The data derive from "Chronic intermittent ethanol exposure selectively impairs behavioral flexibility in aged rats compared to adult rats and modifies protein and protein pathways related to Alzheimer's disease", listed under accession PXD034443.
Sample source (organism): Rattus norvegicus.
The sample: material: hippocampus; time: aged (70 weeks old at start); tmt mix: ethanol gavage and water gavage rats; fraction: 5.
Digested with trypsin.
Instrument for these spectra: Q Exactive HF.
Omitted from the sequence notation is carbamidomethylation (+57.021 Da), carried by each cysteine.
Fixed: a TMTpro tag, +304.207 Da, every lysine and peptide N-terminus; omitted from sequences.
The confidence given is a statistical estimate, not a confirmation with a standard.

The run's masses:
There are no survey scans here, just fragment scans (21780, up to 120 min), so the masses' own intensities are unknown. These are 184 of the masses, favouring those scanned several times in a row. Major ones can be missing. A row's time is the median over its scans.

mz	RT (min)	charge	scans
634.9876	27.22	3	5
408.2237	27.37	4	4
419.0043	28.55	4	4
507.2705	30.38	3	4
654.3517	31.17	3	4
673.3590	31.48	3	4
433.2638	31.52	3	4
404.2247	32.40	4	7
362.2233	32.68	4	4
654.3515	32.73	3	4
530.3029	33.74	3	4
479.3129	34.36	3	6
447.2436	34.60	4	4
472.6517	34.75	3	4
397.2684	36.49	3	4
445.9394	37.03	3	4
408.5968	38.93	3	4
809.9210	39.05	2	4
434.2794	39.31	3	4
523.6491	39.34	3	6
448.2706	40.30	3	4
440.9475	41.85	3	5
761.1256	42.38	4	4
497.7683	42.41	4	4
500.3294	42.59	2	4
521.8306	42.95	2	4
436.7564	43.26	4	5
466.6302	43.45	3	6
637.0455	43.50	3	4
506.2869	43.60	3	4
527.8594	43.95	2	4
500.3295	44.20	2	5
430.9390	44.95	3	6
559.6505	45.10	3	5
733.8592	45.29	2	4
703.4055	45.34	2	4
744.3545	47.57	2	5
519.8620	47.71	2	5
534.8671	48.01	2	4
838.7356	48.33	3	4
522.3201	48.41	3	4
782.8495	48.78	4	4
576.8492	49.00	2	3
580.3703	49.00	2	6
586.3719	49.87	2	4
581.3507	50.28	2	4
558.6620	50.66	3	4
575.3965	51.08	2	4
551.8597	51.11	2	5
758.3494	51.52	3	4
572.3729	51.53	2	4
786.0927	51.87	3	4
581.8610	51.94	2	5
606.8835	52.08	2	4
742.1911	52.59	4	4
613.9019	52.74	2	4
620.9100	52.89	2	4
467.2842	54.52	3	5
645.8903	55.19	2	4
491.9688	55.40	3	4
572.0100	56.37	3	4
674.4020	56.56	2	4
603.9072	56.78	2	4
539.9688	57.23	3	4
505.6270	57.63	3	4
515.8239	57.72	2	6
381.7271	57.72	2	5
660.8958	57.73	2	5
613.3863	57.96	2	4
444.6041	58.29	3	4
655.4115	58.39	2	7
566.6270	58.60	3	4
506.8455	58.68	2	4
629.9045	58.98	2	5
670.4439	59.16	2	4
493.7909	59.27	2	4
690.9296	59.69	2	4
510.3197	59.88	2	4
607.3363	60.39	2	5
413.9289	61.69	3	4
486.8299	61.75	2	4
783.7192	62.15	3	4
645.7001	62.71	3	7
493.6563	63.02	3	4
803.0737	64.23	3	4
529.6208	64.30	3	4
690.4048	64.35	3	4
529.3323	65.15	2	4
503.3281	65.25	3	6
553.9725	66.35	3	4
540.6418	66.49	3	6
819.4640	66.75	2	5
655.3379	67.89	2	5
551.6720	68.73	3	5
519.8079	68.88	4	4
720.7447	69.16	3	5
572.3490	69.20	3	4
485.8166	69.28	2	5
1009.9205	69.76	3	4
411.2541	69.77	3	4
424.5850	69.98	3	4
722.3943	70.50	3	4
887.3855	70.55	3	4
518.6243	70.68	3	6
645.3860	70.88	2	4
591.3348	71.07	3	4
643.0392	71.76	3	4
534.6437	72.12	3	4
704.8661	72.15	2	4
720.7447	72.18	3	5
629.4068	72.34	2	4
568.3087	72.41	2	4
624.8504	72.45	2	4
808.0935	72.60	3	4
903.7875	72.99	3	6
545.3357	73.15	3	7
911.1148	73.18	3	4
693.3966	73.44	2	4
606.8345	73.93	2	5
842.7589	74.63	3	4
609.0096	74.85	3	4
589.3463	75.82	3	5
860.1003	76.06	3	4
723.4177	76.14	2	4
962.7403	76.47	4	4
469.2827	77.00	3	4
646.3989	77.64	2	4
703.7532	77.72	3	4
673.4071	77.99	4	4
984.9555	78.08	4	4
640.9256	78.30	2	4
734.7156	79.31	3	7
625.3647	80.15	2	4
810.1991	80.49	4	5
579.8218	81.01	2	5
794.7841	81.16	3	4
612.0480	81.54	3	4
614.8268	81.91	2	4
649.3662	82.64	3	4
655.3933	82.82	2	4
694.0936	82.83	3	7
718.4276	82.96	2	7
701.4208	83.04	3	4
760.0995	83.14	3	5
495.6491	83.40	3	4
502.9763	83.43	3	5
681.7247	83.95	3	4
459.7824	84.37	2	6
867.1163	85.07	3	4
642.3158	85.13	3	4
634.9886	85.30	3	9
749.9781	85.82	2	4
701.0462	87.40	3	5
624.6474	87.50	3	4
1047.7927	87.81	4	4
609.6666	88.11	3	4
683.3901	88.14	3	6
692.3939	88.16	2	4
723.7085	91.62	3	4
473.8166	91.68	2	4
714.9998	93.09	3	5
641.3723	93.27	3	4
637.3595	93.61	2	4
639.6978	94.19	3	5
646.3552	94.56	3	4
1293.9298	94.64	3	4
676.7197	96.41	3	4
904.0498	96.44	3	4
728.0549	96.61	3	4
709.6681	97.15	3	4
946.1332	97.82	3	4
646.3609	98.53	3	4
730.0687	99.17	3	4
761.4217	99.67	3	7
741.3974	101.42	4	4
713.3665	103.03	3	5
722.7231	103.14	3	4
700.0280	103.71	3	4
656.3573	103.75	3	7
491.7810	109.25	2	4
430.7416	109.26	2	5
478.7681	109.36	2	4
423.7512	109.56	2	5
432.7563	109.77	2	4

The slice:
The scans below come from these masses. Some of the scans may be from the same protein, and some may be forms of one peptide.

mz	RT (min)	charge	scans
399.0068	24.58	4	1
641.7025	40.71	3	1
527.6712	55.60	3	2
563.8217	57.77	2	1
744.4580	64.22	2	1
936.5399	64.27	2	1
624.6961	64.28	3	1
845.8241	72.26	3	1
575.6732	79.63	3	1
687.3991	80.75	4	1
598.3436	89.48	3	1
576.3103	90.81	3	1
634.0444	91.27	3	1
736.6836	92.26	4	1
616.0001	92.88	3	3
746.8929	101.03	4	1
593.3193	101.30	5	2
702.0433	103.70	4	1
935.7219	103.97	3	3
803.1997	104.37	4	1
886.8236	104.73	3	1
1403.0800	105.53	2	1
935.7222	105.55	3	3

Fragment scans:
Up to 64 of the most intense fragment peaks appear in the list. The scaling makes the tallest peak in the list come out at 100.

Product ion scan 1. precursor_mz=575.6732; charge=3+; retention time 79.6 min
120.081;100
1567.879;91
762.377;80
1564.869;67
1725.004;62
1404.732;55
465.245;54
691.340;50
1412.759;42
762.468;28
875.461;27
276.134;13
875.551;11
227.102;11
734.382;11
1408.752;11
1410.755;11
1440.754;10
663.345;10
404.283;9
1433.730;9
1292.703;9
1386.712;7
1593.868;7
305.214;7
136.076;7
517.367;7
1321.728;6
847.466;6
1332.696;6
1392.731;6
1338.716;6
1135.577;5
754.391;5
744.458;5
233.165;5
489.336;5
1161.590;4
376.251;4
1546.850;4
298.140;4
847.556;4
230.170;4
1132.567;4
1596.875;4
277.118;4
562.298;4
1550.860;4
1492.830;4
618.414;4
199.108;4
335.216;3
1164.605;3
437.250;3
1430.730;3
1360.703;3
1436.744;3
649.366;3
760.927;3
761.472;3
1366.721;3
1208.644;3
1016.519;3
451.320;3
Interpreted peaks: [(451.320, "y1+ +K"), (1208.644, "y8+"), (1321.728, "y9+ +L"), (404.283, "b1+ +V"), (517.367, "b2+ +L"), (618.414, "b3+ +T"), (762.468, "b5+ +SG"), (875.551, "b6+ +I"), (744.458, "b5-H2O+"), (847.556, "a6+"), (1725.004, "p+"), (120.081, "F immonium"), (305.214, "intact tag")]
First choice: VLTSGIFETK, carrying a sodium ion in place of a proton (+21.982 Da) at an undetermined site (about even, 60%)

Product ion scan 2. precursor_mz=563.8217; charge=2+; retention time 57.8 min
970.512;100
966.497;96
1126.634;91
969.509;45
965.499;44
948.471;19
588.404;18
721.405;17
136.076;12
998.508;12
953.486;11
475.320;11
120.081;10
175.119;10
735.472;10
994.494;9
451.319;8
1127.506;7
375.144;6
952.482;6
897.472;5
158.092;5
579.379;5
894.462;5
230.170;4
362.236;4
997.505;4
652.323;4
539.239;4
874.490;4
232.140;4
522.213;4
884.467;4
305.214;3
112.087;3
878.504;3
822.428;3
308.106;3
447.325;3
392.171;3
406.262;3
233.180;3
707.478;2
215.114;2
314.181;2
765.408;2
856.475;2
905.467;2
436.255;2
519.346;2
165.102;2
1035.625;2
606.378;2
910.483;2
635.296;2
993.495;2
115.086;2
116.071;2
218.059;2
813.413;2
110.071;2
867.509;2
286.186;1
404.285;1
Interpreted peaks: [(175.119, "y1+ +R"), (232.140, "y2+ +G"), (392.171, "y3+ +C"), (539.239, "y4+ +F"), (652.323, "y5+ +L"), (765.408, "y6+ +I"), (362.236, "b1+ +G"), (475.320, "b2+ +I"), (588.404, "b3+ +L"), (735.472, "b4+ +F"), (158.092, "y1-NH3+"), (215.114, "y2-NH3+"), (375.144, "y3-NH3+"), (522.213, "y4-NH3+"), (635.296, "y5-NH3+"), (447.325, "a2+"), (707.478, "a4+"), (1126.634, "p+"), (112.087, "R-NH3 immonium"), (120.081, "F immonium"), (305.214, "intact tag")]
First choice: GILFCGR (almost certain, 99%)

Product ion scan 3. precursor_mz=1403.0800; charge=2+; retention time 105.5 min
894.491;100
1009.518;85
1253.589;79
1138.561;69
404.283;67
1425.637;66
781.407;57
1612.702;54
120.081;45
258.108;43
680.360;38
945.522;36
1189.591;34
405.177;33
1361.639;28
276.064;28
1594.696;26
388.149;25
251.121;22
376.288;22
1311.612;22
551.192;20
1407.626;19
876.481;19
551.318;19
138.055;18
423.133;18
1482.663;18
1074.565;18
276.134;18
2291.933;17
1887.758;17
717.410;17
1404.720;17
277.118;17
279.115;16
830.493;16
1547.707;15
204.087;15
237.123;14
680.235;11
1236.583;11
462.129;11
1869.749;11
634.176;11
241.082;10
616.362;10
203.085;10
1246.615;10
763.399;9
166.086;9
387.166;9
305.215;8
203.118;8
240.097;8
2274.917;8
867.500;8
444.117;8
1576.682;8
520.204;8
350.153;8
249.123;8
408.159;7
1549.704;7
Interpreted peaks: [(166.086, "y1+ +F"), (237.123, "y2+ +A"), (404.283, "b1+ +V"), (551.318, "b2+ +M(ox)"), (680.360, "b3+ +E"), (781.407, "b4+ +T"), (894.491, "b5+ +L"), (1009.518, "b6+ +D"), (1138.561, "b7+ +E"), (1253.589, "b8+ +D"), (1425.637, "b10+ +GD"), (1482.663, "b11+ +G"), (350.153, "y3-H2O+"), (616.362, "b3-CH4SO+"), (717.410, "b4-CH4SO+"), (763.399, "b4-H2O+"), (830.493, "b5-CH4SO+"), (876.481, "b5-H2O+"), (945.522, "b6-CH4SO+"), (1074.565, "b7-CH4SO+"), (1189.591, "b8-CH4SO+"), (1246.615, "b9-CH4SO+"), (1361.639, "b10-CH4SO+"), (1407.626, "b10-H2O+"), (1547.707, "b12-CH4SO+"), (376.288, "a1+"), (203.085, "MA internal"), (240.097, "QE-H2O internal"), (249.123, "EF-CO internal"), (251.121, "FM-CO internal"), (258.108, "QE internal"), (276.064, "CD internal"), (276.134, "FQ internal"), (277.118, "EF internal"), (279.115, "FM internal"), (387.166, "FQE-H2O internal"), (405.177, "FQE internal"), (408.159, "EFM internal"), (423.133, "CDF internal"), (462.129, "DGEC internal"), (520.204, "DFQE internal"), (551.192, "CDFQ internal"), (120.081, "F immonium"), (305.215, "intact tag")]
First choice: VM(ox)ETLDEDGDGECDFQEFMAF (almost certain, 99%)

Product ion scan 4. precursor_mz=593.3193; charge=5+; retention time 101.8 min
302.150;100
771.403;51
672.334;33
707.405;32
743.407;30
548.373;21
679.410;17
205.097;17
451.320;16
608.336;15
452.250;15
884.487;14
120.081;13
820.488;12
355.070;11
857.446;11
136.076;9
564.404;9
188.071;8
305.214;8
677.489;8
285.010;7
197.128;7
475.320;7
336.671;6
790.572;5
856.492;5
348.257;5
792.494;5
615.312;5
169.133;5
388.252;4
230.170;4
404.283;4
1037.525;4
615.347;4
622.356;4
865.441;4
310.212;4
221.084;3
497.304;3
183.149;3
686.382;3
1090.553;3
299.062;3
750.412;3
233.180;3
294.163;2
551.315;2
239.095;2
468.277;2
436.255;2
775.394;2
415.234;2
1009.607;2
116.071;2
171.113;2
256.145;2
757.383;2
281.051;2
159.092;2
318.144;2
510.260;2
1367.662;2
Interpreted peaks: [(451.320, "y1+ +K"), (548.373, "y2+ +P"), (404.283, "b1+ +V"), (475.320, "b2+ +A"), (622.356, "b3+ +M(ox)"), (750.412, "b4+ +Q"), (865.441, "b5+ +D"), (1037.525, "b7+ +AT"), (1367.662, "b10+ +AQM"), (1090.553, "b8-H2O+"), (120.081, "F immonium"), (305.214, "intact tag")]
First choice: VAM(ox)QDATAQMAMLQFISSGLPK (highly likely, 90%)

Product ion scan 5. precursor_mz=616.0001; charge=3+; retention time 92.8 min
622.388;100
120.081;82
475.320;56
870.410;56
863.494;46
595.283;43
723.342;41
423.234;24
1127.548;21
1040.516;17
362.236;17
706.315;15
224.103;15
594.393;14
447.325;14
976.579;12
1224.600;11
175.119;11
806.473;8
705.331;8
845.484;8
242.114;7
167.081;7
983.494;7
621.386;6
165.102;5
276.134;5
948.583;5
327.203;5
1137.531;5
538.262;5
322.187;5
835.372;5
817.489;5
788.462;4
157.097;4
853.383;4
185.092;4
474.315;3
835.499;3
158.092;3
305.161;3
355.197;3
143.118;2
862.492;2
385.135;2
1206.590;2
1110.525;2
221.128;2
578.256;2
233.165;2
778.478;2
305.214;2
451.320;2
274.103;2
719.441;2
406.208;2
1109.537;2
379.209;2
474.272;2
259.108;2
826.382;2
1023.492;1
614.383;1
Interpreted peaks: [(175.119, "y1+ +R"), (322.187, "y2+ +F"), (423.234, "y3+ +T"), (538.262, "y4+ +D"), (595.283, "y5+ +G"), (723.342, "y6+ +Q"), (870.410, "y7+ +F"), (983.494, "y8+ +L"), (1040.516, "y9+ +G"), (1127.548, "y10+ +S"), (1224.600, "y11+ +P"), (362.236, "b1+ +G"), (475.320, "b2+ +I"), (622.388, "b3+ +F"), (719.441, "b4+ +P"), (806.473, "b5+ +S"), (863.494, "b6+ +G"), (976.579, "b7+ +L"), (158.092, "y1-NH3+"), (305.161, "y2-NH3+"), (406.208, "y3-NH3+"), (578.256, "y5-NH3+"), (705.331, "y6-H2O+"), (706.315, "y6-NH3+"), (853.383, "y7-NH3+"), (1023.492, "y9-NH3+"), (1109.537, "y10-H2O+"), (1110.525, "y10-NH3+"), (1206.590, "y11-H2O+"), (788.462, "b5-H2O+"), (845.484, "b6-H2O+"), (447.325, "a2+"), (594.393, "a3+"), (778.478, "a5+"), (835.499, "a6+"), (948.583, "a7+"), (157.097, "PS-CO internal"), (167.081, "PS-H2O internal"), (185.092, "PS internal"), (224.103, "PSG-H2O internal"), (242.114, "PSG internal"), (274.103, "GDT internal"), (276.134, "FQ internal"), (355.197, "PSGL internal"), (120.081, "F immonium"), (305.214, "intact tag")]
First choice: GIFPSGLFQGDTFR (almost certain, 99%)

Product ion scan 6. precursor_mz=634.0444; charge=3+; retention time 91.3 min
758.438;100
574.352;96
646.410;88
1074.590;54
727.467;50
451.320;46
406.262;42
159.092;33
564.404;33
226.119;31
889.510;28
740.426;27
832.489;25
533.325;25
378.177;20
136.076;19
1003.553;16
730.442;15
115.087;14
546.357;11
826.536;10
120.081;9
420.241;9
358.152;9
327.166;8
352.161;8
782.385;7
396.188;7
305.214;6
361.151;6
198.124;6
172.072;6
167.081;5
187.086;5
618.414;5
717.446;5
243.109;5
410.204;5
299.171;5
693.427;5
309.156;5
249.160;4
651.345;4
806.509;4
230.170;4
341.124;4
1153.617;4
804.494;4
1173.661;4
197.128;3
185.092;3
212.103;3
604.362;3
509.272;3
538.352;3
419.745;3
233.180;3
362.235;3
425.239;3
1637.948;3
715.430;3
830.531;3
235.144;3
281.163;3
Interpreted peaks: [(451.320, "y1+ +K"), (564.404, "y2+ +L"), (727.467, "y3+ +Y"), (826.536, "y4+ +V"), (420.241, "b1+ +D"), (533.325, "b2+ +L"), (646.410, "b3+ +L"), (832.489, "b4+ +W"), (889.510, "b5+ +G"), (1003.553, "b6+ +N"), (1074.590, "b7+ +A"), (1173.661, "b8+ +V"), (618.414, "a3+"), (804.494, "a4+"), (172.072, "GN internal"), (243.109, "GNA internal"), (358.152, "WGN internal"), (136.076, "Y immonium"), (159.092, "W immonium"), (305.214, "intact tag")]
First choice: DLLWGNAVYLK (almost certain, 99%)

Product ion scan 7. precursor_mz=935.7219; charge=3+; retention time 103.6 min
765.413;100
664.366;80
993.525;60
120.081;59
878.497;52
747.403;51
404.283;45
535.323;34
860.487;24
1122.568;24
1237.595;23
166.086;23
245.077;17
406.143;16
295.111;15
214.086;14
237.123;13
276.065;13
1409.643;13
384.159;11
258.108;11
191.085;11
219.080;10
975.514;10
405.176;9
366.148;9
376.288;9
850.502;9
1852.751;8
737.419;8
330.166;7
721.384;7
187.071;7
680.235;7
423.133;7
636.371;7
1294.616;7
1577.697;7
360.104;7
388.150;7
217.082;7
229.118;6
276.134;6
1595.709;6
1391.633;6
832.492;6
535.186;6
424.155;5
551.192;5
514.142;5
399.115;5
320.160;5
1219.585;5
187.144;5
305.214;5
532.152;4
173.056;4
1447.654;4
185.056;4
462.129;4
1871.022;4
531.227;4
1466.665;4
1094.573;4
Same neutral mass as scan 3, at another charge, but 2 min earlier. A modification may sit on another residue here, which would move the fragments between the two sites. Recurring here: that scan's b1+, y1+ and y2+.
Interpreted peaks: [(166.086, "y1+ +F"), (237.123, "y2+ +A"), (384.159, "y3+ +M(ox)"), (531.227, "y4+ +F"), (404.283, "b1+ +V"), (535.323, "b2+ +M"), (664.366, "b3+ +E"), (765.413, "b4+ +T"), (878.497, "b5+ +L"), (993.525, "b6+ +D"), (1122.568, "b7+ +E"), (1237.595, "b8+ +D"), (1294.616, "b9+ +G"), (1409.643, "b10+ +D"), (1466.665, "b11+ +G"), (1595.709, "b12+ +E"), (320.160, "y3-CH4SO+"), (366.148, "y3-H2O+"), (747.403, "b4-H2O+"), (860.487, "b5-H2O+"), (975.514, "b6-H2O+"), (1219.585, "b8-H2O+"), (1391.633, "b10-H2O+"), (1577.697, "b12-H2O+"), (1852.751, "b14-H2O+"), (376.288, "a1+"), (636.371, "a3+"), (737.419, "a4+"), (850.502, "a5+"), (1094.573, "a7+"), (173.056, "DG internal"), (187.071, "GE internal"), (191.085, "M(ox)A-CO internal"), (217.082, "DE-CO internal"), (219.080, "M(ox)A internal"), (229.118, "LD internal"), (245.077, "DE internal"), (258.108, "QE internal"), (276.065, "CD internal"), (276.134, "FQ internal"), (295.111, "FM(ox) internal"), (330.166, "TLD internal"), (360.104, "DED internal"), (405.176, "FQE internal"), (406.143, "EFM(ox)-H2O internal"), (423.133, "CDF internal"), (424.155, "EFM(ox) internal"), (462.129, "DGEC internal"), (551.192, "CDFQ internal"), (120.081, "F immonium"), (305.214, "intact tag")]
First choice: VMETLDEDGDGECDFQEFM(ox)AF (almost certain, 99%)

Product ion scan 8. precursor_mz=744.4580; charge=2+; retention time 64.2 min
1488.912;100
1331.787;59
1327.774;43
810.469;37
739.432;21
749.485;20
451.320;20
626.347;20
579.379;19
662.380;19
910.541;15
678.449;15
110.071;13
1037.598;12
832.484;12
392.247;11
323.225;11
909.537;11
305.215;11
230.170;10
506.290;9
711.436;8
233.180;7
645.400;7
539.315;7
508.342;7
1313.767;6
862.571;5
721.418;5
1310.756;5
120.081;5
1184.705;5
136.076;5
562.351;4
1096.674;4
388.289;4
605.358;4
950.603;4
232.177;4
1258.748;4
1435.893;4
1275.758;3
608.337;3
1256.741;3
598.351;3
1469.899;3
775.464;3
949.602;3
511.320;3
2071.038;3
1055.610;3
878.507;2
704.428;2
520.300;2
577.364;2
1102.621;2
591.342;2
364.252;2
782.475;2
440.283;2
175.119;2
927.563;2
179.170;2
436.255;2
Interpreted peaks: [(451.320, "y1+ +K"), (579.379, "y2+ +Q"), (678.449, "y3+ +V"), (749.485, "y4+ +A"), (862.571, "y5+ +I"), (949.602, "y6+ +S"), (1096.674, "y7+ +F"), (392.247, "b1+ +S"), (539.315, "b2+ +F"), (626.347, "b3+ +S"), (739.432, "b4+ +I"), (810.469, "b5+ +A"), (909.537, "b6+ +V"), (1037.598, "b7+ +Q"), (562.351, "y2-NH3+"), (608.337, "b3-H2O+"), (721.418, "b4-H2O+"), (364.252, "a1+"), (511.320, "a2+"), (598.351, "a3+"), (711.436, "a4+"), (782.475, "a5+"), (120.081, "F immonium"), (305.215, "intact tag")]
First choice: SFSIAVQK (almost certain, 99%)

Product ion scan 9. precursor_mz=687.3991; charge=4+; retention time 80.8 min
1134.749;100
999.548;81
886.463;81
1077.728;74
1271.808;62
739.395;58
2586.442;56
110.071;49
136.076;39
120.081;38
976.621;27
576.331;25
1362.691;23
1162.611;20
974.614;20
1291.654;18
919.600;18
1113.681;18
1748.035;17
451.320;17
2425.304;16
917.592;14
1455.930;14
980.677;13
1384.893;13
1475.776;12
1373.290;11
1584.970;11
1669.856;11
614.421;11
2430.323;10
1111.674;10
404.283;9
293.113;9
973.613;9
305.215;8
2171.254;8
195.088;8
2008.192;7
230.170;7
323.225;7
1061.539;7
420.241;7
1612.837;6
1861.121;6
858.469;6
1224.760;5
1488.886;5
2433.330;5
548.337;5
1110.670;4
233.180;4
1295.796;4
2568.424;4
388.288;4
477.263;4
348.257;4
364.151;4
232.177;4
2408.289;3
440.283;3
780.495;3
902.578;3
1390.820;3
Interpreted peaks: [(451.320, "y1+ +K"), (980.677, "y3+ +PK"), (1077.728, "y4+ +P"), (1134.749, "y5+ +G"), (1271.808, "y6+ +H"), (1384.893, "y7+ +L"), (1455.930, "y8+ +A"), (1584.970, "y9+ +E"), (1748.035, "y10+ +Y"), (1861.121, "y11+ +L"), (2008.192, "y12+ +F"), (2171.254, "y13+ +Y"), (420.241, "b1+ +D"), (477.263, "b2+ +G"), (576.331, "b3+ +V"), (739.395, "b4+ +Y"), (886.463, "b5+ +F"), (999.548, "b6+ +L"), (1162.611, "b7+ +Y"), (1291.654, "b8+ +E"), (1362.691, "b9+ +A"), (1475.776, "b10+ +L"), (1612.837, "b11+ +H"), (1669.856, "b12+ +G"), (548.337, "a3+"), (858.469, "a5+"), (195.088, "HG internal"), (293.113, "YE internal"), (364.151, "YEA internal"), (110.071, "H immonium"), (120.081, "F immonium"), (136.076, "Y immonium"), (305.215, "intact tag")]
First choice: DGVYFLYEALHGPPKK (almost certain, 99%)

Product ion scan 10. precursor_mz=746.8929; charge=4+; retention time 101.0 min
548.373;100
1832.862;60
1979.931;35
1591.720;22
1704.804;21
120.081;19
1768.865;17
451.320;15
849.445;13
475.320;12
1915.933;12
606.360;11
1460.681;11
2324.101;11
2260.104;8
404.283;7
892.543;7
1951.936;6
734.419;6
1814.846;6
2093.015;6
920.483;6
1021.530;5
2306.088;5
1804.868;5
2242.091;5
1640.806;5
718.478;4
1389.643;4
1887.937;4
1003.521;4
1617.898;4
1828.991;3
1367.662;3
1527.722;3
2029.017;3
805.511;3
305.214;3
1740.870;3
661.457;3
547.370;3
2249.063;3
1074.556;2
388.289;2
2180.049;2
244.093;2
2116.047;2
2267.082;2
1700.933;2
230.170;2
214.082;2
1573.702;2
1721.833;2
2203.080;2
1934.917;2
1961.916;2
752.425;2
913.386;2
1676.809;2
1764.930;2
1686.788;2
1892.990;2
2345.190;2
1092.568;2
Interpreted peaks: no assignments
First choice: no reliable match

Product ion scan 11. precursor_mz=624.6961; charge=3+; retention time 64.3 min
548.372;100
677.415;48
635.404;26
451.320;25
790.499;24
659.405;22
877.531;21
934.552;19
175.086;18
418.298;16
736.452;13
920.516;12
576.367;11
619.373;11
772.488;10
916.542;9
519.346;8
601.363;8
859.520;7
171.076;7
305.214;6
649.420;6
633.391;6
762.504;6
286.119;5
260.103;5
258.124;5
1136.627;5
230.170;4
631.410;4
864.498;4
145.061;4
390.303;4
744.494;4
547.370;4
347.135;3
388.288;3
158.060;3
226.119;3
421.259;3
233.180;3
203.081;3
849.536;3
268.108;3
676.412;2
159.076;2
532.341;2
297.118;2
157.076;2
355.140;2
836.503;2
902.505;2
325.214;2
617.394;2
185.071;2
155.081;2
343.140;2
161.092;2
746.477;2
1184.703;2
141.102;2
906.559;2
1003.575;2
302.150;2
Interpreted peaks: [(451.320, "y1+ +K"), (548.372, "y2+ +P"), (635.404, "y3+ +S"), (736.452, "y4+ +T"), (418.298, "b1+ +L"), (519.346, "b2+ +T"), (576.367, "b3+ +G"), (677.415, "b4+ +T"), (790.499, "b5+ +L"), (877.531, "b6+ +S"), (934.552, "b7+ +G"), (1136.627, "b8+ +W(ox)"), (617.394, "y3-H2O+"), (920.516, "y5-H2O+"), (659.405, "b4-H2O+"), (772.488, "b5-H2O+"), (859.520, "b6-H2O+"), (916.542, "b7-H2O+"), (390.303, "a1+"), (649.420, "a4+"), (762.504, "a5+"), (849.536, "a6+"), (906.559, "a7+"), (145.061, "SG internal"), (159.076, "TG internal"), (260.103, "GW(ox) internal"), (347.135, "SGW(ox) internal"), (305.214, "intact tag")]
First choice: LTGTLSGW(ox)TSPK (highly likely, 90%)

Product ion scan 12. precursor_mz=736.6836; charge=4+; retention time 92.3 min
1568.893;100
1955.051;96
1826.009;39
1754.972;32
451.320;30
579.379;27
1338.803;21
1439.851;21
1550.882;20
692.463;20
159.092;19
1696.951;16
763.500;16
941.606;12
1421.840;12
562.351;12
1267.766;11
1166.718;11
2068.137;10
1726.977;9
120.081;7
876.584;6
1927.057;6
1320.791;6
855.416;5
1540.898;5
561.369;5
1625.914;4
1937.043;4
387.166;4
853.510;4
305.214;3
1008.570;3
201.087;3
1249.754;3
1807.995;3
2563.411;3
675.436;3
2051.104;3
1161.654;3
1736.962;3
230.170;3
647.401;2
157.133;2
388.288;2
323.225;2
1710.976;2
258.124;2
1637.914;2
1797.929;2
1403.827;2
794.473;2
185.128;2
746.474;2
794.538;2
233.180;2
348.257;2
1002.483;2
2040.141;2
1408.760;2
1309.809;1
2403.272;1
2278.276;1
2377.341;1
Interpreted peaks: [(451.320, "y1+ +K"), (579.379, "y2+ +Q"), (692.463, "y3+ +L"), (763.500, "y4+ +A"), (876.584, "y5+ +L"), (794.538, "b2+ +GK"), (941.606, "b3+ +F"), (1166.718, "b5+ +PQ"), (1267.766, "b6+ +T"), (1338.803, "b7+ +A"), (1439.851, "b8+ +T"), (1568.893, "b9+ +E"), (1754.972, "b10+ +W"), (1826.009, "b11+ +A"), (1955.051, "b12+ +E"), (2068.137, "b13+ +I"), (561.369, "y2-H2O+"), (562.351, "y2-NH3+"), (675.436, "y3-NH3+"), (746.474, "y4-NH3+"), (1249.754, "b6-H2O+"), (1320.791, "b7-H2O+"), (1421.840, "b8-H2O+"), (1550.882, "b9-H2O+"), (1736.962, "b10-H2O+"), (1807.995, "b11-H2O+"), (1937.043, "b12-H2O+"), (2051.104, "b13-NH3+"), (1540.898, "a9+"), (1726.977, "a10+"), (1927.057, "a12+"), (2040.141, "a13+"), (157.133, "LA-CO internal"), (185.128, "LA internal"), (201.087, "AE internal"), (258.124, "WA internal"), (387.166, "EWA internal"), (120.081, "F immonium"), (159.092, "W immonium"), (305.214, "intact tag")]
First choice: GKFPQTATEWAEILALQK (almost certain, 99%)

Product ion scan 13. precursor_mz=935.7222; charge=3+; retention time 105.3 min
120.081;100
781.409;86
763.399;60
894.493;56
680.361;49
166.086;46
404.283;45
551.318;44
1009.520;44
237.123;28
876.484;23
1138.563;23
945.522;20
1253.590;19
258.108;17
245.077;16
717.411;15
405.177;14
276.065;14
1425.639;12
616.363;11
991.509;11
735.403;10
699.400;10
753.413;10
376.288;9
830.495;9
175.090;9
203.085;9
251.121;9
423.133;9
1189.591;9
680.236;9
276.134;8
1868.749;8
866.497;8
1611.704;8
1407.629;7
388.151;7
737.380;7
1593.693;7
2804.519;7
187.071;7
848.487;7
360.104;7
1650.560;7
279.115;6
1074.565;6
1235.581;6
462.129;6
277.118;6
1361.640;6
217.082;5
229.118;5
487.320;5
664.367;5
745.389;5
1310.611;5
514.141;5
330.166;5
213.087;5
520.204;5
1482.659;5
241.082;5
The same neutral mass as scan 3, in a different charge state and at about the same time. Shared peaks include that scan's b5+, b6+, b7+, b8+, b10+, b11+, y1+ and y2+.
Interpreted peaks: [(166.086, "y1+ +F"), (237.123, "y2+ +A"), (404.283, "b1+ +V"), (551.318, "b2+ +M(ox)"), (680.361, "b3+ +E"), (781.409, "b4+ +T"), (894.493, "b5+ +L"), (1009.520, "b6+ +D"), (1138.563, "b7+ +E"), (1253.590, "b8+ +D"), (1310.611, "b9+ +G"), (1425.639, "b10+ +D"), (1482.659, "b11+ +G"), (1611.704, "b12+ +E"), (1650.560, "y14-NH3+"), (487.320, "b2-CH4SO+"), (616.363, "b3-CH4SO+"), (717.411, "b4-CH4SO+"), (763.399, "b4-H2O+"), (830.495, "b5-CH4SO+"), (876.484, "b5-H2O+"), (945.522, "b6-CH4SO+"), (991.509, "b6-H2O+"), (1074.565, "b7-CH4SO+"), (1189.591, "b8-CH4SO+"), (1235.581, "b8-H2O+"), (1361.640, "b10-CH4SO+"), (1407.629, "b10-H2O+"), (1593.693, "b12-H2O+"), (1868.749, "b14-H2O+"), (376.288, "a1+"), (753.413, "a4+"), (866.497, "a5+"), (175.090, "MA-CO internal"), (187.071, "GE internal"), (203.085, "MA internal"), (217.082, "DE-CO internal"), (229.118, "LD internal"), (245.077, "DE internal"), (251.121, "FM-CO internal"), (258.108, "QE internal"), (276.065, "CD internal"), (276.134, "FQ internal"), (277.118, "EF internal"), (279.115, "FM internal"), (330.166, "TLD internal"), (360.104, "DED internal"), (405.177, "FQE internal"), (423.133, "CDF internal"), (462.129, "DGEC internal"), (520.204, "DFQE internal"), (120.081, "F immonium")]
First choice: VM(ox)ETLDEDGDGECDFQEFMAF (almost certain, 99%)

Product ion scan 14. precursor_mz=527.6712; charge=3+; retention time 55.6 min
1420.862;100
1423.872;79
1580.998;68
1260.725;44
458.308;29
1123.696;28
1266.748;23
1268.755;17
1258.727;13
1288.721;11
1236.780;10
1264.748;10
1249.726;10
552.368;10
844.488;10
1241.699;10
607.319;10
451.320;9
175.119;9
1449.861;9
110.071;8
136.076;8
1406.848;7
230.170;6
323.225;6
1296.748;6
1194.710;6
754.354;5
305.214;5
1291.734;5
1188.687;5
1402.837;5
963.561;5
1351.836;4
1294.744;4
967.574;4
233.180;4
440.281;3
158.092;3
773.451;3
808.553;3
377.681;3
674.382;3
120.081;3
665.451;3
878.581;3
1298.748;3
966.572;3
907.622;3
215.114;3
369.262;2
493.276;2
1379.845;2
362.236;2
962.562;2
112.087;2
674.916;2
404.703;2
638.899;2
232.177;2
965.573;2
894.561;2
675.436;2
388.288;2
Interpreted peaks: [(175.119, "y1+ +R"), (458.308, "y4+ +LLG"), (674.382, "y6+ +TD"), (773.451, "y7+ +V"), (844.488, "y8+ +A"), (369.262, "b1++ +K"), (808.553, "b2+ +A"), (907.622, "b3+ +V"), (1123.696, "b5+ +TD"), (1236.780, "b6+ +L"), (675.436, "b7++ +L"), (158.092, "y1-NH3+"), (215.114, "y2-NH3+"), (1580.998, "p+"), (112.087, "R-NH3 immonium"), (305.214, "intact tag")]
First choice: KAVTDLLGR (almost certain, 99%)

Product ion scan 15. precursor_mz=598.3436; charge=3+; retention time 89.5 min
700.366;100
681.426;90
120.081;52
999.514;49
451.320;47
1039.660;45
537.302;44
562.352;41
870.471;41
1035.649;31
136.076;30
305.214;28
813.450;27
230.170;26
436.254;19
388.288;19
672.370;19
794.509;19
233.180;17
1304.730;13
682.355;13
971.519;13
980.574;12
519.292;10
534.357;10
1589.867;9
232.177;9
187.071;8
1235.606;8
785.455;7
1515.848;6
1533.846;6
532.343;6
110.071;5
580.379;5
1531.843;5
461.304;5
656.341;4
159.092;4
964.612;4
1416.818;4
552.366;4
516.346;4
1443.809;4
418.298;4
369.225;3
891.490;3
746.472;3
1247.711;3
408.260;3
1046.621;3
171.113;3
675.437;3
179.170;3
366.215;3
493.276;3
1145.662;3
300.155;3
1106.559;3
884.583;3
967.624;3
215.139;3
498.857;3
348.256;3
Interpreted peaks: [(451.320, "y1+ +K"), (534.357, "y2+ +T(-h2o)"), (681.426, "y3+ +F"), (794.509, "y4+ +I"), (980.574, "y6+ +GE"), (436.254, "b1+ +M"), (537.302, "b2+ +T"), (700.366, "b3+ +Y"), (813.450, "b4+ +I"), (870.471, "b5+ +G"), (999.514, "b6+ +E"), (516.346, "y2-H2O+"), (519.292, "b2-H2O+"), (682.355, "b3-H2O+"), (408.260, "a1+"), (672.370, "a3+"), (785.455, "a4+"), (971.519, "a6+"), (171.113, "IG internal"), (187.071, "GE internal"), (300.155, "IGE internal"), (120.081, "F immonium"), (136.076, "Y immonium"), (305.214, "intact tag")]
First choice: MTYIGEIFT(-h2o)K (highly likely, 90%)

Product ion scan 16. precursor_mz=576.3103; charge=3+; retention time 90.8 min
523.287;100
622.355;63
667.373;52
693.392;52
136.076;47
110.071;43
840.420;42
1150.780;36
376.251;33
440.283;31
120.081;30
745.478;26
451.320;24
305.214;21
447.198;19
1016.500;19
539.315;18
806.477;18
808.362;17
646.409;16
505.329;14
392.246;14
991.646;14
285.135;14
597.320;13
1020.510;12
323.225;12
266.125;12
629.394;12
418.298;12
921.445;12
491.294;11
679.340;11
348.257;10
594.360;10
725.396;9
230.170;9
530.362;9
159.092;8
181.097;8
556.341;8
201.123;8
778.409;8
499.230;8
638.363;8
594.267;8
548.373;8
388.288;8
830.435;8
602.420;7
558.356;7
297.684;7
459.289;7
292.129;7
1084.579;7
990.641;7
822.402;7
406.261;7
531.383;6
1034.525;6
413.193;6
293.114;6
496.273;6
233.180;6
Interpreted peaks: [(447.198, "y3+ +HQY"), (594.267, "y4+ +F"), (808.362, "y6+ +DV"), (921.445, "y7+ +I"), (1034.525, "y8+ +L"), (376.251, "b1+ +A"), (523.287, "b2+ +M(ox)"), (622.355, "b3+ +V"), (693.392, "b4+ +A"), (806.477, "b5+ +L"), (292.129, "y2-H2O+"), (293.114, "y2-NH3+"), (459.289, "b2-CH4SO+"), (558.356, "b3-CH4SO+"), (629.394, "b4-CH4SO+"), (348.257, "a1+"), (594.360, "a3+"), (266.125, "HQ internal"), (285.135, "FH internal"), (413.193, "FHQ internal"), (499.230, "DVFH internal"), (110.071, "H immonium"), (120.081, "F immonium"), (136.076, "Y immonium"), (305.214, "intact tag")]
First choice: AM(ox)VALIDVFHQY (almost certain, 99%)

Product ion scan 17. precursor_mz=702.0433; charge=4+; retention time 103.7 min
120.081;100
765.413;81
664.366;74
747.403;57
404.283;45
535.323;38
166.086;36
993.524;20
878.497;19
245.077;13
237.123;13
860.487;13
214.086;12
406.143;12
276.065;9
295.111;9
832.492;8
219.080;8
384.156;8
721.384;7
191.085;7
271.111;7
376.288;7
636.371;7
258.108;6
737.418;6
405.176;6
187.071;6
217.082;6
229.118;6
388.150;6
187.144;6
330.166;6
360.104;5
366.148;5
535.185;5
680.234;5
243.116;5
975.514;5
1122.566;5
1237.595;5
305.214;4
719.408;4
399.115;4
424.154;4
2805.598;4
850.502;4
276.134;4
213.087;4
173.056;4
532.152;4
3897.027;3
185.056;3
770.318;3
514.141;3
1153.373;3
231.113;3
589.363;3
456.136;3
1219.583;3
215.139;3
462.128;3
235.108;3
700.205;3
Same neutral mass as scan 7, in a different charge state and at about the same time. The peaks in common include that scan's b4+, b5+, b6+, b7+, b8+, y1+, y2+ and y3+.
Interpreted peaks: [(166.086, "y1+ +F"), (237.123, "y2+ +A"), (384.156, "y3+ +M(ox)"), (404.283, "b1+ +V"), (535.323, "b2+ +M"), (664.366, "b3+ +E"), (765.413, "b4+ +T"), (878.497, "b5+ +L"), (993.524, "b6+ +D"), (1122.566, "b7+ +E"), (1237.595, "b8+ +D"), (366.148, "y3-H2O+"), (770.318, "y6-H2O+"), (747.403, "b4-H2O+"), (860.487, "b5-H2O+"), (975.514, "b6-H2O+"), (1219.583, "b8-H2O+"), (376.288, "a1+"), (636.371, "a3+"), (737.418, "a4+"), (850.502, "a5+"), (173.056, "DG internal"), (187.071, "GE internal"), (187.144, "TL-CO internal"), (191.085, "M(ox)A-CO internal"), (215.139, "TL internal"), (217.082, "DE-CO internal"), (219.080, "M(ox)A internal"), (229.118, "LD internal"), (245.077, "DE internal"), (258.108, "QE internal"), (276.065, "CD internal"), (276.134, "FQ internal"), (295.111, "FM(ox) internal"), (330.166, "TLD internal"), (360.104, "DED internal"), (405.176, "FQE internal"), (406.143, "EFM(ox)-H2O internal"), (424.154, "EFM(ox) internal"), (462.128, "DGEC internal"), (120.081, "F immonium"), (305.214, "intact tag")]
First choice: VMETLDEDGDGECDFQEFM(ox)AF (almost certain, 99%)

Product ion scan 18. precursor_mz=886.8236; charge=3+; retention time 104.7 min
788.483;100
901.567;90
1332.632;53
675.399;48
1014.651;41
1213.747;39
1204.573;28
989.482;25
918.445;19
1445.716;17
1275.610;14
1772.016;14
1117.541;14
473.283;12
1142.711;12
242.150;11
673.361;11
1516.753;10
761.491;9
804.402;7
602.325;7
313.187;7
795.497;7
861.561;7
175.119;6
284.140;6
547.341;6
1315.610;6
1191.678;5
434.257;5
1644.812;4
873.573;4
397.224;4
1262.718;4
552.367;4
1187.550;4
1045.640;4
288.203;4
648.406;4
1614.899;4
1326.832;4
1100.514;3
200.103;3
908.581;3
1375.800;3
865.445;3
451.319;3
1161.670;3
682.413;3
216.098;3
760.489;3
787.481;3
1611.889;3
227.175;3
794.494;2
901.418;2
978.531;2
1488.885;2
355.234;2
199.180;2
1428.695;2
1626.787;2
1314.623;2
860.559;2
Interpreted peaks: [(175.119, "y1+ +R"), (288.203, "y2+ +L"), (473.283, "y4+ +GQ"), (602.325, "y5+ +E"), (673.361, "y6+ +A"), (804.402, "y7+ +M"), (918.445, "y8+ +N"), (989.482, "y9+ +A"), (1117.541, "y10+ +Q"), (1204.573, "y11+ +S"), (1275.610, "y12+ +A"), (1332.632, "y13+ +G"), (1445.716, "y14+ +L"), (1516.753, "y15+ +A"), (1644.812, "y16+ +Q"), (434.257, "b1+ +E"), (547.341, "b2+ +L"), (675.399, "b3+ +Q"), (788.483, "b4+ +L"), (901.567, "b5+ +I"), (1014.651, "b6+ +L"), (1142.711, "b7+ +Q"), (1213.747, "b8+ +A"), (1326.832, "b9+ +L"), (901.418, "y8-NH3+"), (1100.514, "y10-NH3+"), (1187.550, "y11-NH3+"), (1314.623, "y13-H2O+"), (1315.610, "y13-NH3+"), (1428.695, "y14-NH3+"), (1626.787, "y16-H2O+"), (760.489, "a4+"), (873.573, "a5+"), (199.180, "LI-CO internal"), (200.103, "QA internal"), (216.098, "SQ internal"), (227.175, "LI internal"), (242.150, "LQ internal"), (313.187, "LQA internal"), (355.234, "LQL internal")]
First choice: ELQLILQALGASQANMAEGQLR (almost certain, 99%)

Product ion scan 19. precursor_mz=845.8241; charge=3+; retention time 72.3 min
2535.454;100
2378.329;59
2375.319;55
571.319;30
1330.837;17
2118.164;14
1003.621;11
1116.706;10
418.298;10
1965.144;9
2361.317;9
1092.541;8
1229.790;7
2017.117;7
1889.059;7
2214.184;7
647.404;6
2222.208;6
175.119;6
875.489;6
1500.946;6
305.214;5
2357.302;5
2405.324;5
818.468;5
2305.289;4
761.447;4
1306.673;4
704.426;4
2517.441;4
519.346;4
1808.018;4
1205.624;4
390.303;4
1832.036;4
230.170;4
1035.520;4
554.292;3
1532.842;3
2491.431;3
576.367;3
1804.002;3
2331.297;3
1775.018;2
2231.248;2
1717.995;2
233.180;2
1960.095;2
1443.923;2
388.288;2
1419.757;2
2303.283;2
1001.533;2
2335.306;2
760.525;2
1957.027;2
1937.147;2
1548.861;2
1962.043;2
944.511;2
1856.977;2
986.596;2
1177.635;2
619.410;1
Interpreted peaks: [(175.119, "y1+ +R"), (571.319, "y5+"), (1003.621, "y6+ +K"), (1116.706, "y7+ +L"), (1229.790, "y8+ +L"), (1330.837, "y9+ +T"), (1443.923, "y10+ +I"), (1500.946, "y11+ +G"), (1717.995, "y13+ +GC"), (1775.018, "y14+ +G"), (1832.036, "y15+ +G"), (1889.059, "y16+ +G"), (1960.095, "y17+ +A"), (2017.117, "y18+ +G"), (2118.164, "y19+ +T"), (418.298, "b1+ +L"), (519.346, "b2+ +T"), (576.367, "b3+ +G"), (647.404, "b4+ +A"), (704.426, "b5+ +G"), (761.447, "b6+ +G"), (818.468, "b7+ +G"), (875.489, "b8+ +G"), (1035.520, "b9+ +C"), (1092.541, "b10+ +G"), (1205.624, "b11+ +I"), (1306.673, "b12+ +T"), (1419.757, "b13+ +L"), (1532.842, "b14+ +L"), (1965.144, "b15+ +K"), (554.292, "y5-NH3+"), (986.596, "y6-NH3+"), (390.303, "a1+"), (619.410, "a4+"), (1177.635, "a11+"), (1937.147, "a15+"), (2535.454, "p+"), (760.525, "TLLK internal"), (305.214, "intact tag")]
First choice: LTGAGGGGCGITLLKPGLER (almost certain, 99%)

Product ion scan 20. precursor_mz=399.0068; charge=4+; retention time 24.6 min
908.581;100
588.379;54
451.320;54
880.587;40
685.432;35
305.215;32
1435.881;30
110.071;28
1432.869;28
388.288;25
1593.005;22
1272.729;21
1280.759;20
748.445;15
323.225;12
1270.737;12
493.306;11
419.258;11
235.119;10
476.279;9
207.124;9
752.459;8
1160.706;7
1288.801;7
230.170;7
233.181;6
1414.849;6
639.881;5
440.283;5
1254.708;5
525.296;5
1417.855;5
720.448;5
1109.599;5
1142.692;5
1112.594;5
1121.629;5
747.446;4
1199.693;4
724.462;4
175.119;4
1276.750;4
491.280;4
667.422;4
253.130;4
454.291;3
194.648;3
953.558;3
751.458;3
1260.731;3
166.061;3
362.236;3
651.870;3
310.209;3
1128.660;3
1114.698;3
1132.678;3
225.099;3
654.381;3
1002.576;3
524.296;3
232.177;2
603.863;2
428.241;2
Interpreted peaks: [(451.320, "y1+ +K"), (588.379, "y2+ +H"), (685.432, "y3+ +P"), (362.236, "b1+ +G"), (419.258, "b2+ +G"), (476.279, "b3+ +G"), (908.581, "b4+ +K"), (1142.692, "b6+ +PH"), (667.422, "y3-H2O+"), (880.587, "a4+"), (1114.698, "a6+"), (1593.005, "p+"), (110.071, "H immonium"), (305.215, "intact tag")]
First choice: GGGKPHK (almost certain, 99%)

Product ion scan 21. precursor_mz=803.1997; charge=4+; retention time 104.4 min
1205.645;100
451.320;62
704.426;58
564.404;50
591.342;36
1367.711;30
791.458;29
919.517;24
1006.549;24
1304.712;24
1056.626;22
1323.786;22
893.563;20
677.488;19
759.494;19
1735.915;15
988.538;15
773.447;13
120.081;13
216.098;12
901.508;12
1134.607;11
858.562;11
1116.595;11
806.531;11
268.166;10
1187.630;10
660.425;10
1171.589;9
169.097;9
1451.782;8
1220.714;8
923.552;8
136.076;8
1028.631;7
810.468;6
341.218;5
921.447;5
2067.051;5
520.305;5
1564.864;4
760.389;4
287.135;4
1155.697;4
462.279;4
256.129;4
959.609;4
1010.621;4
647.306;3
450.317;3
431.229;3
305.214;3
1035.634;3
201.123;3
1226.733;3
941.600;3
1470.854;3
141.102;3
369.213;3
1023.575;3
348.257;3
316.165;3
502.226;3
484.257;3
Interpreted peaks: [(451.320, "y1+ +K"), (564.404, "y2+ +L"), (677.488, "y3+ +L"), (806.531, "y4+ +E"), (893.563, "y5+ +S"), (1056.626, "y6+ +Y"), (1155.697, "y7+ +V"), (1226.733, "y8+ +A"), (1323.786, "y9+ +P"), (1470.854, "y10+ +F"), (520.305, "b3+ +GTG"), (591.342, "b4+ +A"), (704.426, "b5+ +L"), (791.458, "b6+ +S"), (919.517, "b7+ +Q"), (1006.549, "b8+ +S"), (1134.607, "b9+ +Q"), (1205.645, "b10+ +A"), (1304.712, "b11+ +V"), (1451.782, "b12+ +F"), (1564.864, "b13+ +L"), (773.447, "b6-H2O+"), (901.508, "b7-H2O+"), (988.538, "b8-H2O+"), (1116.595, "b9-H2O+"), (1187.630, "b10-H2O+"), (141.102, "PA-CO internal"), (169.097, "PA internal"), (201.123, "LS internal"), (216.098, "SQ internal"), (268.166, "PAV internal"), (287.135, "SQA internal"), (316.165, "FPA internal"), (431.229, "PAVY internal"), (647.306, "PAVYSE internal"), (120.081, "F immonium"), (136.076, "Y immonium"), (305.214, "intact tag")]
First choice: GTGALSQSQAVFLSSFPAVYSELLK with an M+1 precursor (highly likely, 90%)

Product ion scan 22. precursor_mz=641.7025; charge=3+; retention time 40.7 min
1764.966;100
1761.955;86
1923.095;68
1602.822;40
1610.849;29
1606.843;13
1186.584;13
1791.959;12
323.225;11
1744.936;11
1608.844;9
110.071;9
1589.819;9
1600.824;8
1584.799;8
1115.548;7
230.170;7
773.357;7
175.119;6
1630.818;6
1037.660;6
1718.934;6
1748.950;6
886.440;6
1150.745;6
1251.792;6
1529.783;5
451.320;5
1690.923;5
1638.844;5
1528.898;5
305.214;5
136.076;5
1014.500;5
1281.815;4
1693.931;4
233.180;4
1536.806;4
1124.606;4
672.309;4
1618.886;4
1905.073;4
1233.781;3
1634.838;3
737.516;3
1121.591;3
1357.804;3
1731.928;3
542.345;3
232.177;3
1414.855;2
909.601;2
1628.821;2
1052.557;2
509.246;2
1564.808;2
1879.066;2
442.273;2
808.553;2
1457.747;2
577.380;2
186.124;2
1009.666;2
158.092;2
Interpreted peaks: [(175.119, "y1+ +R"), (509.246, "y4+ +NYG"), (672.309, "y5+ +Y"), (773.357, "y6+ +T"), (886.440, "y7+ +L"), (1014.500, "y8+ +Q"), (1115.548, "y9+ +T"), (1186.584, "y10+ +A"), (737.516, "b1+ +K"), (808.553, "b2+ +A"), (909.601, "b3+ +T"), (1037.660, "b4+ +Q"), (1150.745, "b5+ +L"), (1251.792, "b6+ +T"), (1414.855, "b7+ +Y"), (1528.898, "b8+ +N"), (158.092, "y1-NH3+"), (1233.781, "b6-H2O+"), (1009.666, "a4+"), (1923.095, "p+"), (136.076, "Y immonium"), (305.214, "intact tag")]
First choice: KATQLTYNYGR (almost certain, 99%)

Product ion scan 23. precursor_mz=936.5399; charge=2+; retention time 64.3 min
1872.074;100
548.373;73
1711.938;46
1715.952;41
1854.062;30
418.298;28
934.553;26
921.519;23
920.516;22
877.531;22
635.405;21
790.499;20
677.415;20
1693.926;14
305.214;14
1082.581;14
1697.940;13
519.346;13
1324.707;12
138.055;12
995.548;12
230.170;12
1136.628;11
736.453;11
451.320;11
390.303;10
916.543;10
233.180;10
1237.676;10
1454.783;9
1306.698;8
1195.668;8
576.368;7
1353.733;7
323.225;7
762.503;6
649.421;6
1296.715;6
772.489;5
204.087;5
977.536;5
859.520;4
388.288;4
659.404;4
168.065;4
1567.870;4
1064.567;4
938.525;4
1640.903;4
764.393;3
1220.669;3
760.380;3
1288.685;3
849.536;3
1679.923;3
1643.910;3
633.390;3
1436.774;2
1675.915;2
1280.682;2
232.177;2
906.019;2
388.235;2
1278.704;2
Same neutral mass as scan 11, at another charge and at about the same time. Shared peaks include scan 11's b5+, b6+, b7+, b8+, y1+, y2+, y3+ and y4+.
Interpreted peaks: [(451.320, "y1+ +K"), (548.373, "y2+ +P"), (635.405, "y3+ +S"), (736.453, "y4+ +T"), (938.525, "y5+ +W(ox)"), (995.548, "y6+ +G"), (1082.581, "y7+ +S"), (1195.668, "y8+ +L"), (1296.715, "y9+ +T"), (1353.733, "y10+ +G"), (1454.783, "y11+ +T"), (418.298, "b1+ +L"), (519.346, "b2+ +T"), (576.368, "b3+ +G"), (677.415, "b4+ +T"), (790.499, "b5+ +L"), (877.531, "b6+ +S"), (934.553, "b7+ +G"), (1136.628, "b8+ +W(ox)"), (1237.676, "b9+ +T"), (1324.707, "b10+ +S"), (920.516, "y5-H2O+"), (977.536, "y6-H2O+"), (1064.567, "y7-H2O+"), (1278.704, "y9-H2O+"), (1436.774, "y11-H2O+"), (659.404, "b4-H2O+"), (772.489, "b5-H2O+"), (859.520, "b6-H2O+"), (916.543, "b7-H2O+"), (1306.698, "b10-H2O+"), (390.303, "a1+"), (649.421, "a4+"), (762.503, "a5+"), (849.536, "a6+"), (1872.074, "p+"), (305.214, "intact tag"), (921.519, "y5-H2O+ 13C")]
First choice: LTGTLSGW(ox)TSPK (highly likely, 90%)

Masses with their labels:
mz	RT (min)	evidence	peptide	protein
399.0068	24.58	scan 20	GGGKPHK	Plcl2
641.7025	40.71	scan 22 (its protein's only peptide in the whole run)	KATQLTYNYGR	Nfx1 (rests on one peptide)
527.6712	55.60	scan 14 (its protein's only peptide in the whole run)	KAVTDLLGR	Wasl (rests on one peptide)
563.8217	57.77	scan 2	GILFCGR	Serpinb6a
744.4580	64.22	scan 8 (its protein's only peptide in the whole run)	SFSIAVQK	Exoc6 (rests on one peptide)
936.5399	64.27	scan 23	LTGTLSGW(ox)TSPK	Aco2
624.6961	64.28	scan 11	LTGTLSGW(ox)TSPK	Aco2
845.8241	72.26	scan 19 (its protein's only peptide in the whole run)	LTGAGGGGCGITLLKPGLER	Mvk (rests on one peptide)
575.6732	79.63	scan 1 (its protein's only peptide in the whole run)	VLTSGIFETK with a sodium ion in place of a proton (+21.982 Da) (unlocalised) (uncertain)	Gnas, if the peptide is right (rests on one peptide)
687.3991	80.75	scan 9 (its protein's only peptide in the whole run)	DGVYFLYEALHGPPKK	Adss2 (rests on one peptide)
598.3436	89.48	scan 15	MTYIGEIFT(-h2o)K	Serpinb6a
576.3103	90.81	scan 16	AM(ox)VALIDVFHQY	S100b
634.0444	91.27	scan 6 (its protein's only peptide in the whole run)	DLLWGNAVYLK	Kif1b (rests on one peptide)
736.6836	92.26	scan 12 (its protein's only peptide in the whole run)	GKFPQTATEWAEILALQK	Gramd1a (rests on one peptide)
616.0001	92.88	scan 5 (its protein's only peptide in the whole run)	GIFPSGLFQGDTFR	Cbl (rests on one peptide)
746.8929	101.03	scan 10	unlabelled	-
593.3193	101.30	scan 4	VAM(ox)QDATAQMAMLQFISSGLPK	Aco2
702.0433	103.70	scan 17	VMETLDEDGDGECDFQEFM(ox)AF	S100b
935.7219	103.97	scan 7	VMETLDEDGDGECDFQEFM(ox)AF	S100b
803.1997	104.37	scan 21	GTGALSQSQAVFLSSFPAVYSELLK with an M+1 precursor	-
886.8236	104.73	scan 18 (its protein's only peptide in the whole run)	ELQLILQALGASQANMAEGQLR	Gatb (rests on one peptide)
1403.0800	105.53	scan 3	VM(ox)ETLDEDGDGECDFQEFMAF	S100b
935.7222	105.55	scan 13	VM(ox)ETLDEDGDGECDFQEFMAF	S100b

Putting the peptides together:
- Scans 2 and 15: 2 peptides of Serpin B6 (Serpinb6a, A0ABK0LM84). These scans cover residues 274-283 and 433-439 of its 443 residues.
- Scans 3, 7, 13, 16 and 17: 2 peptides of Protein S100-B (S100b, P04631). These scans cover residues 7-18 and 57-77 of its 92 residues.
- Scans 4, 11 and 23: 2 peptides of Aconitate hydratase, mitochondrial (Aco2, Q9ER34). These scans cover residues 96-117 and 234-245 of its 780 residues.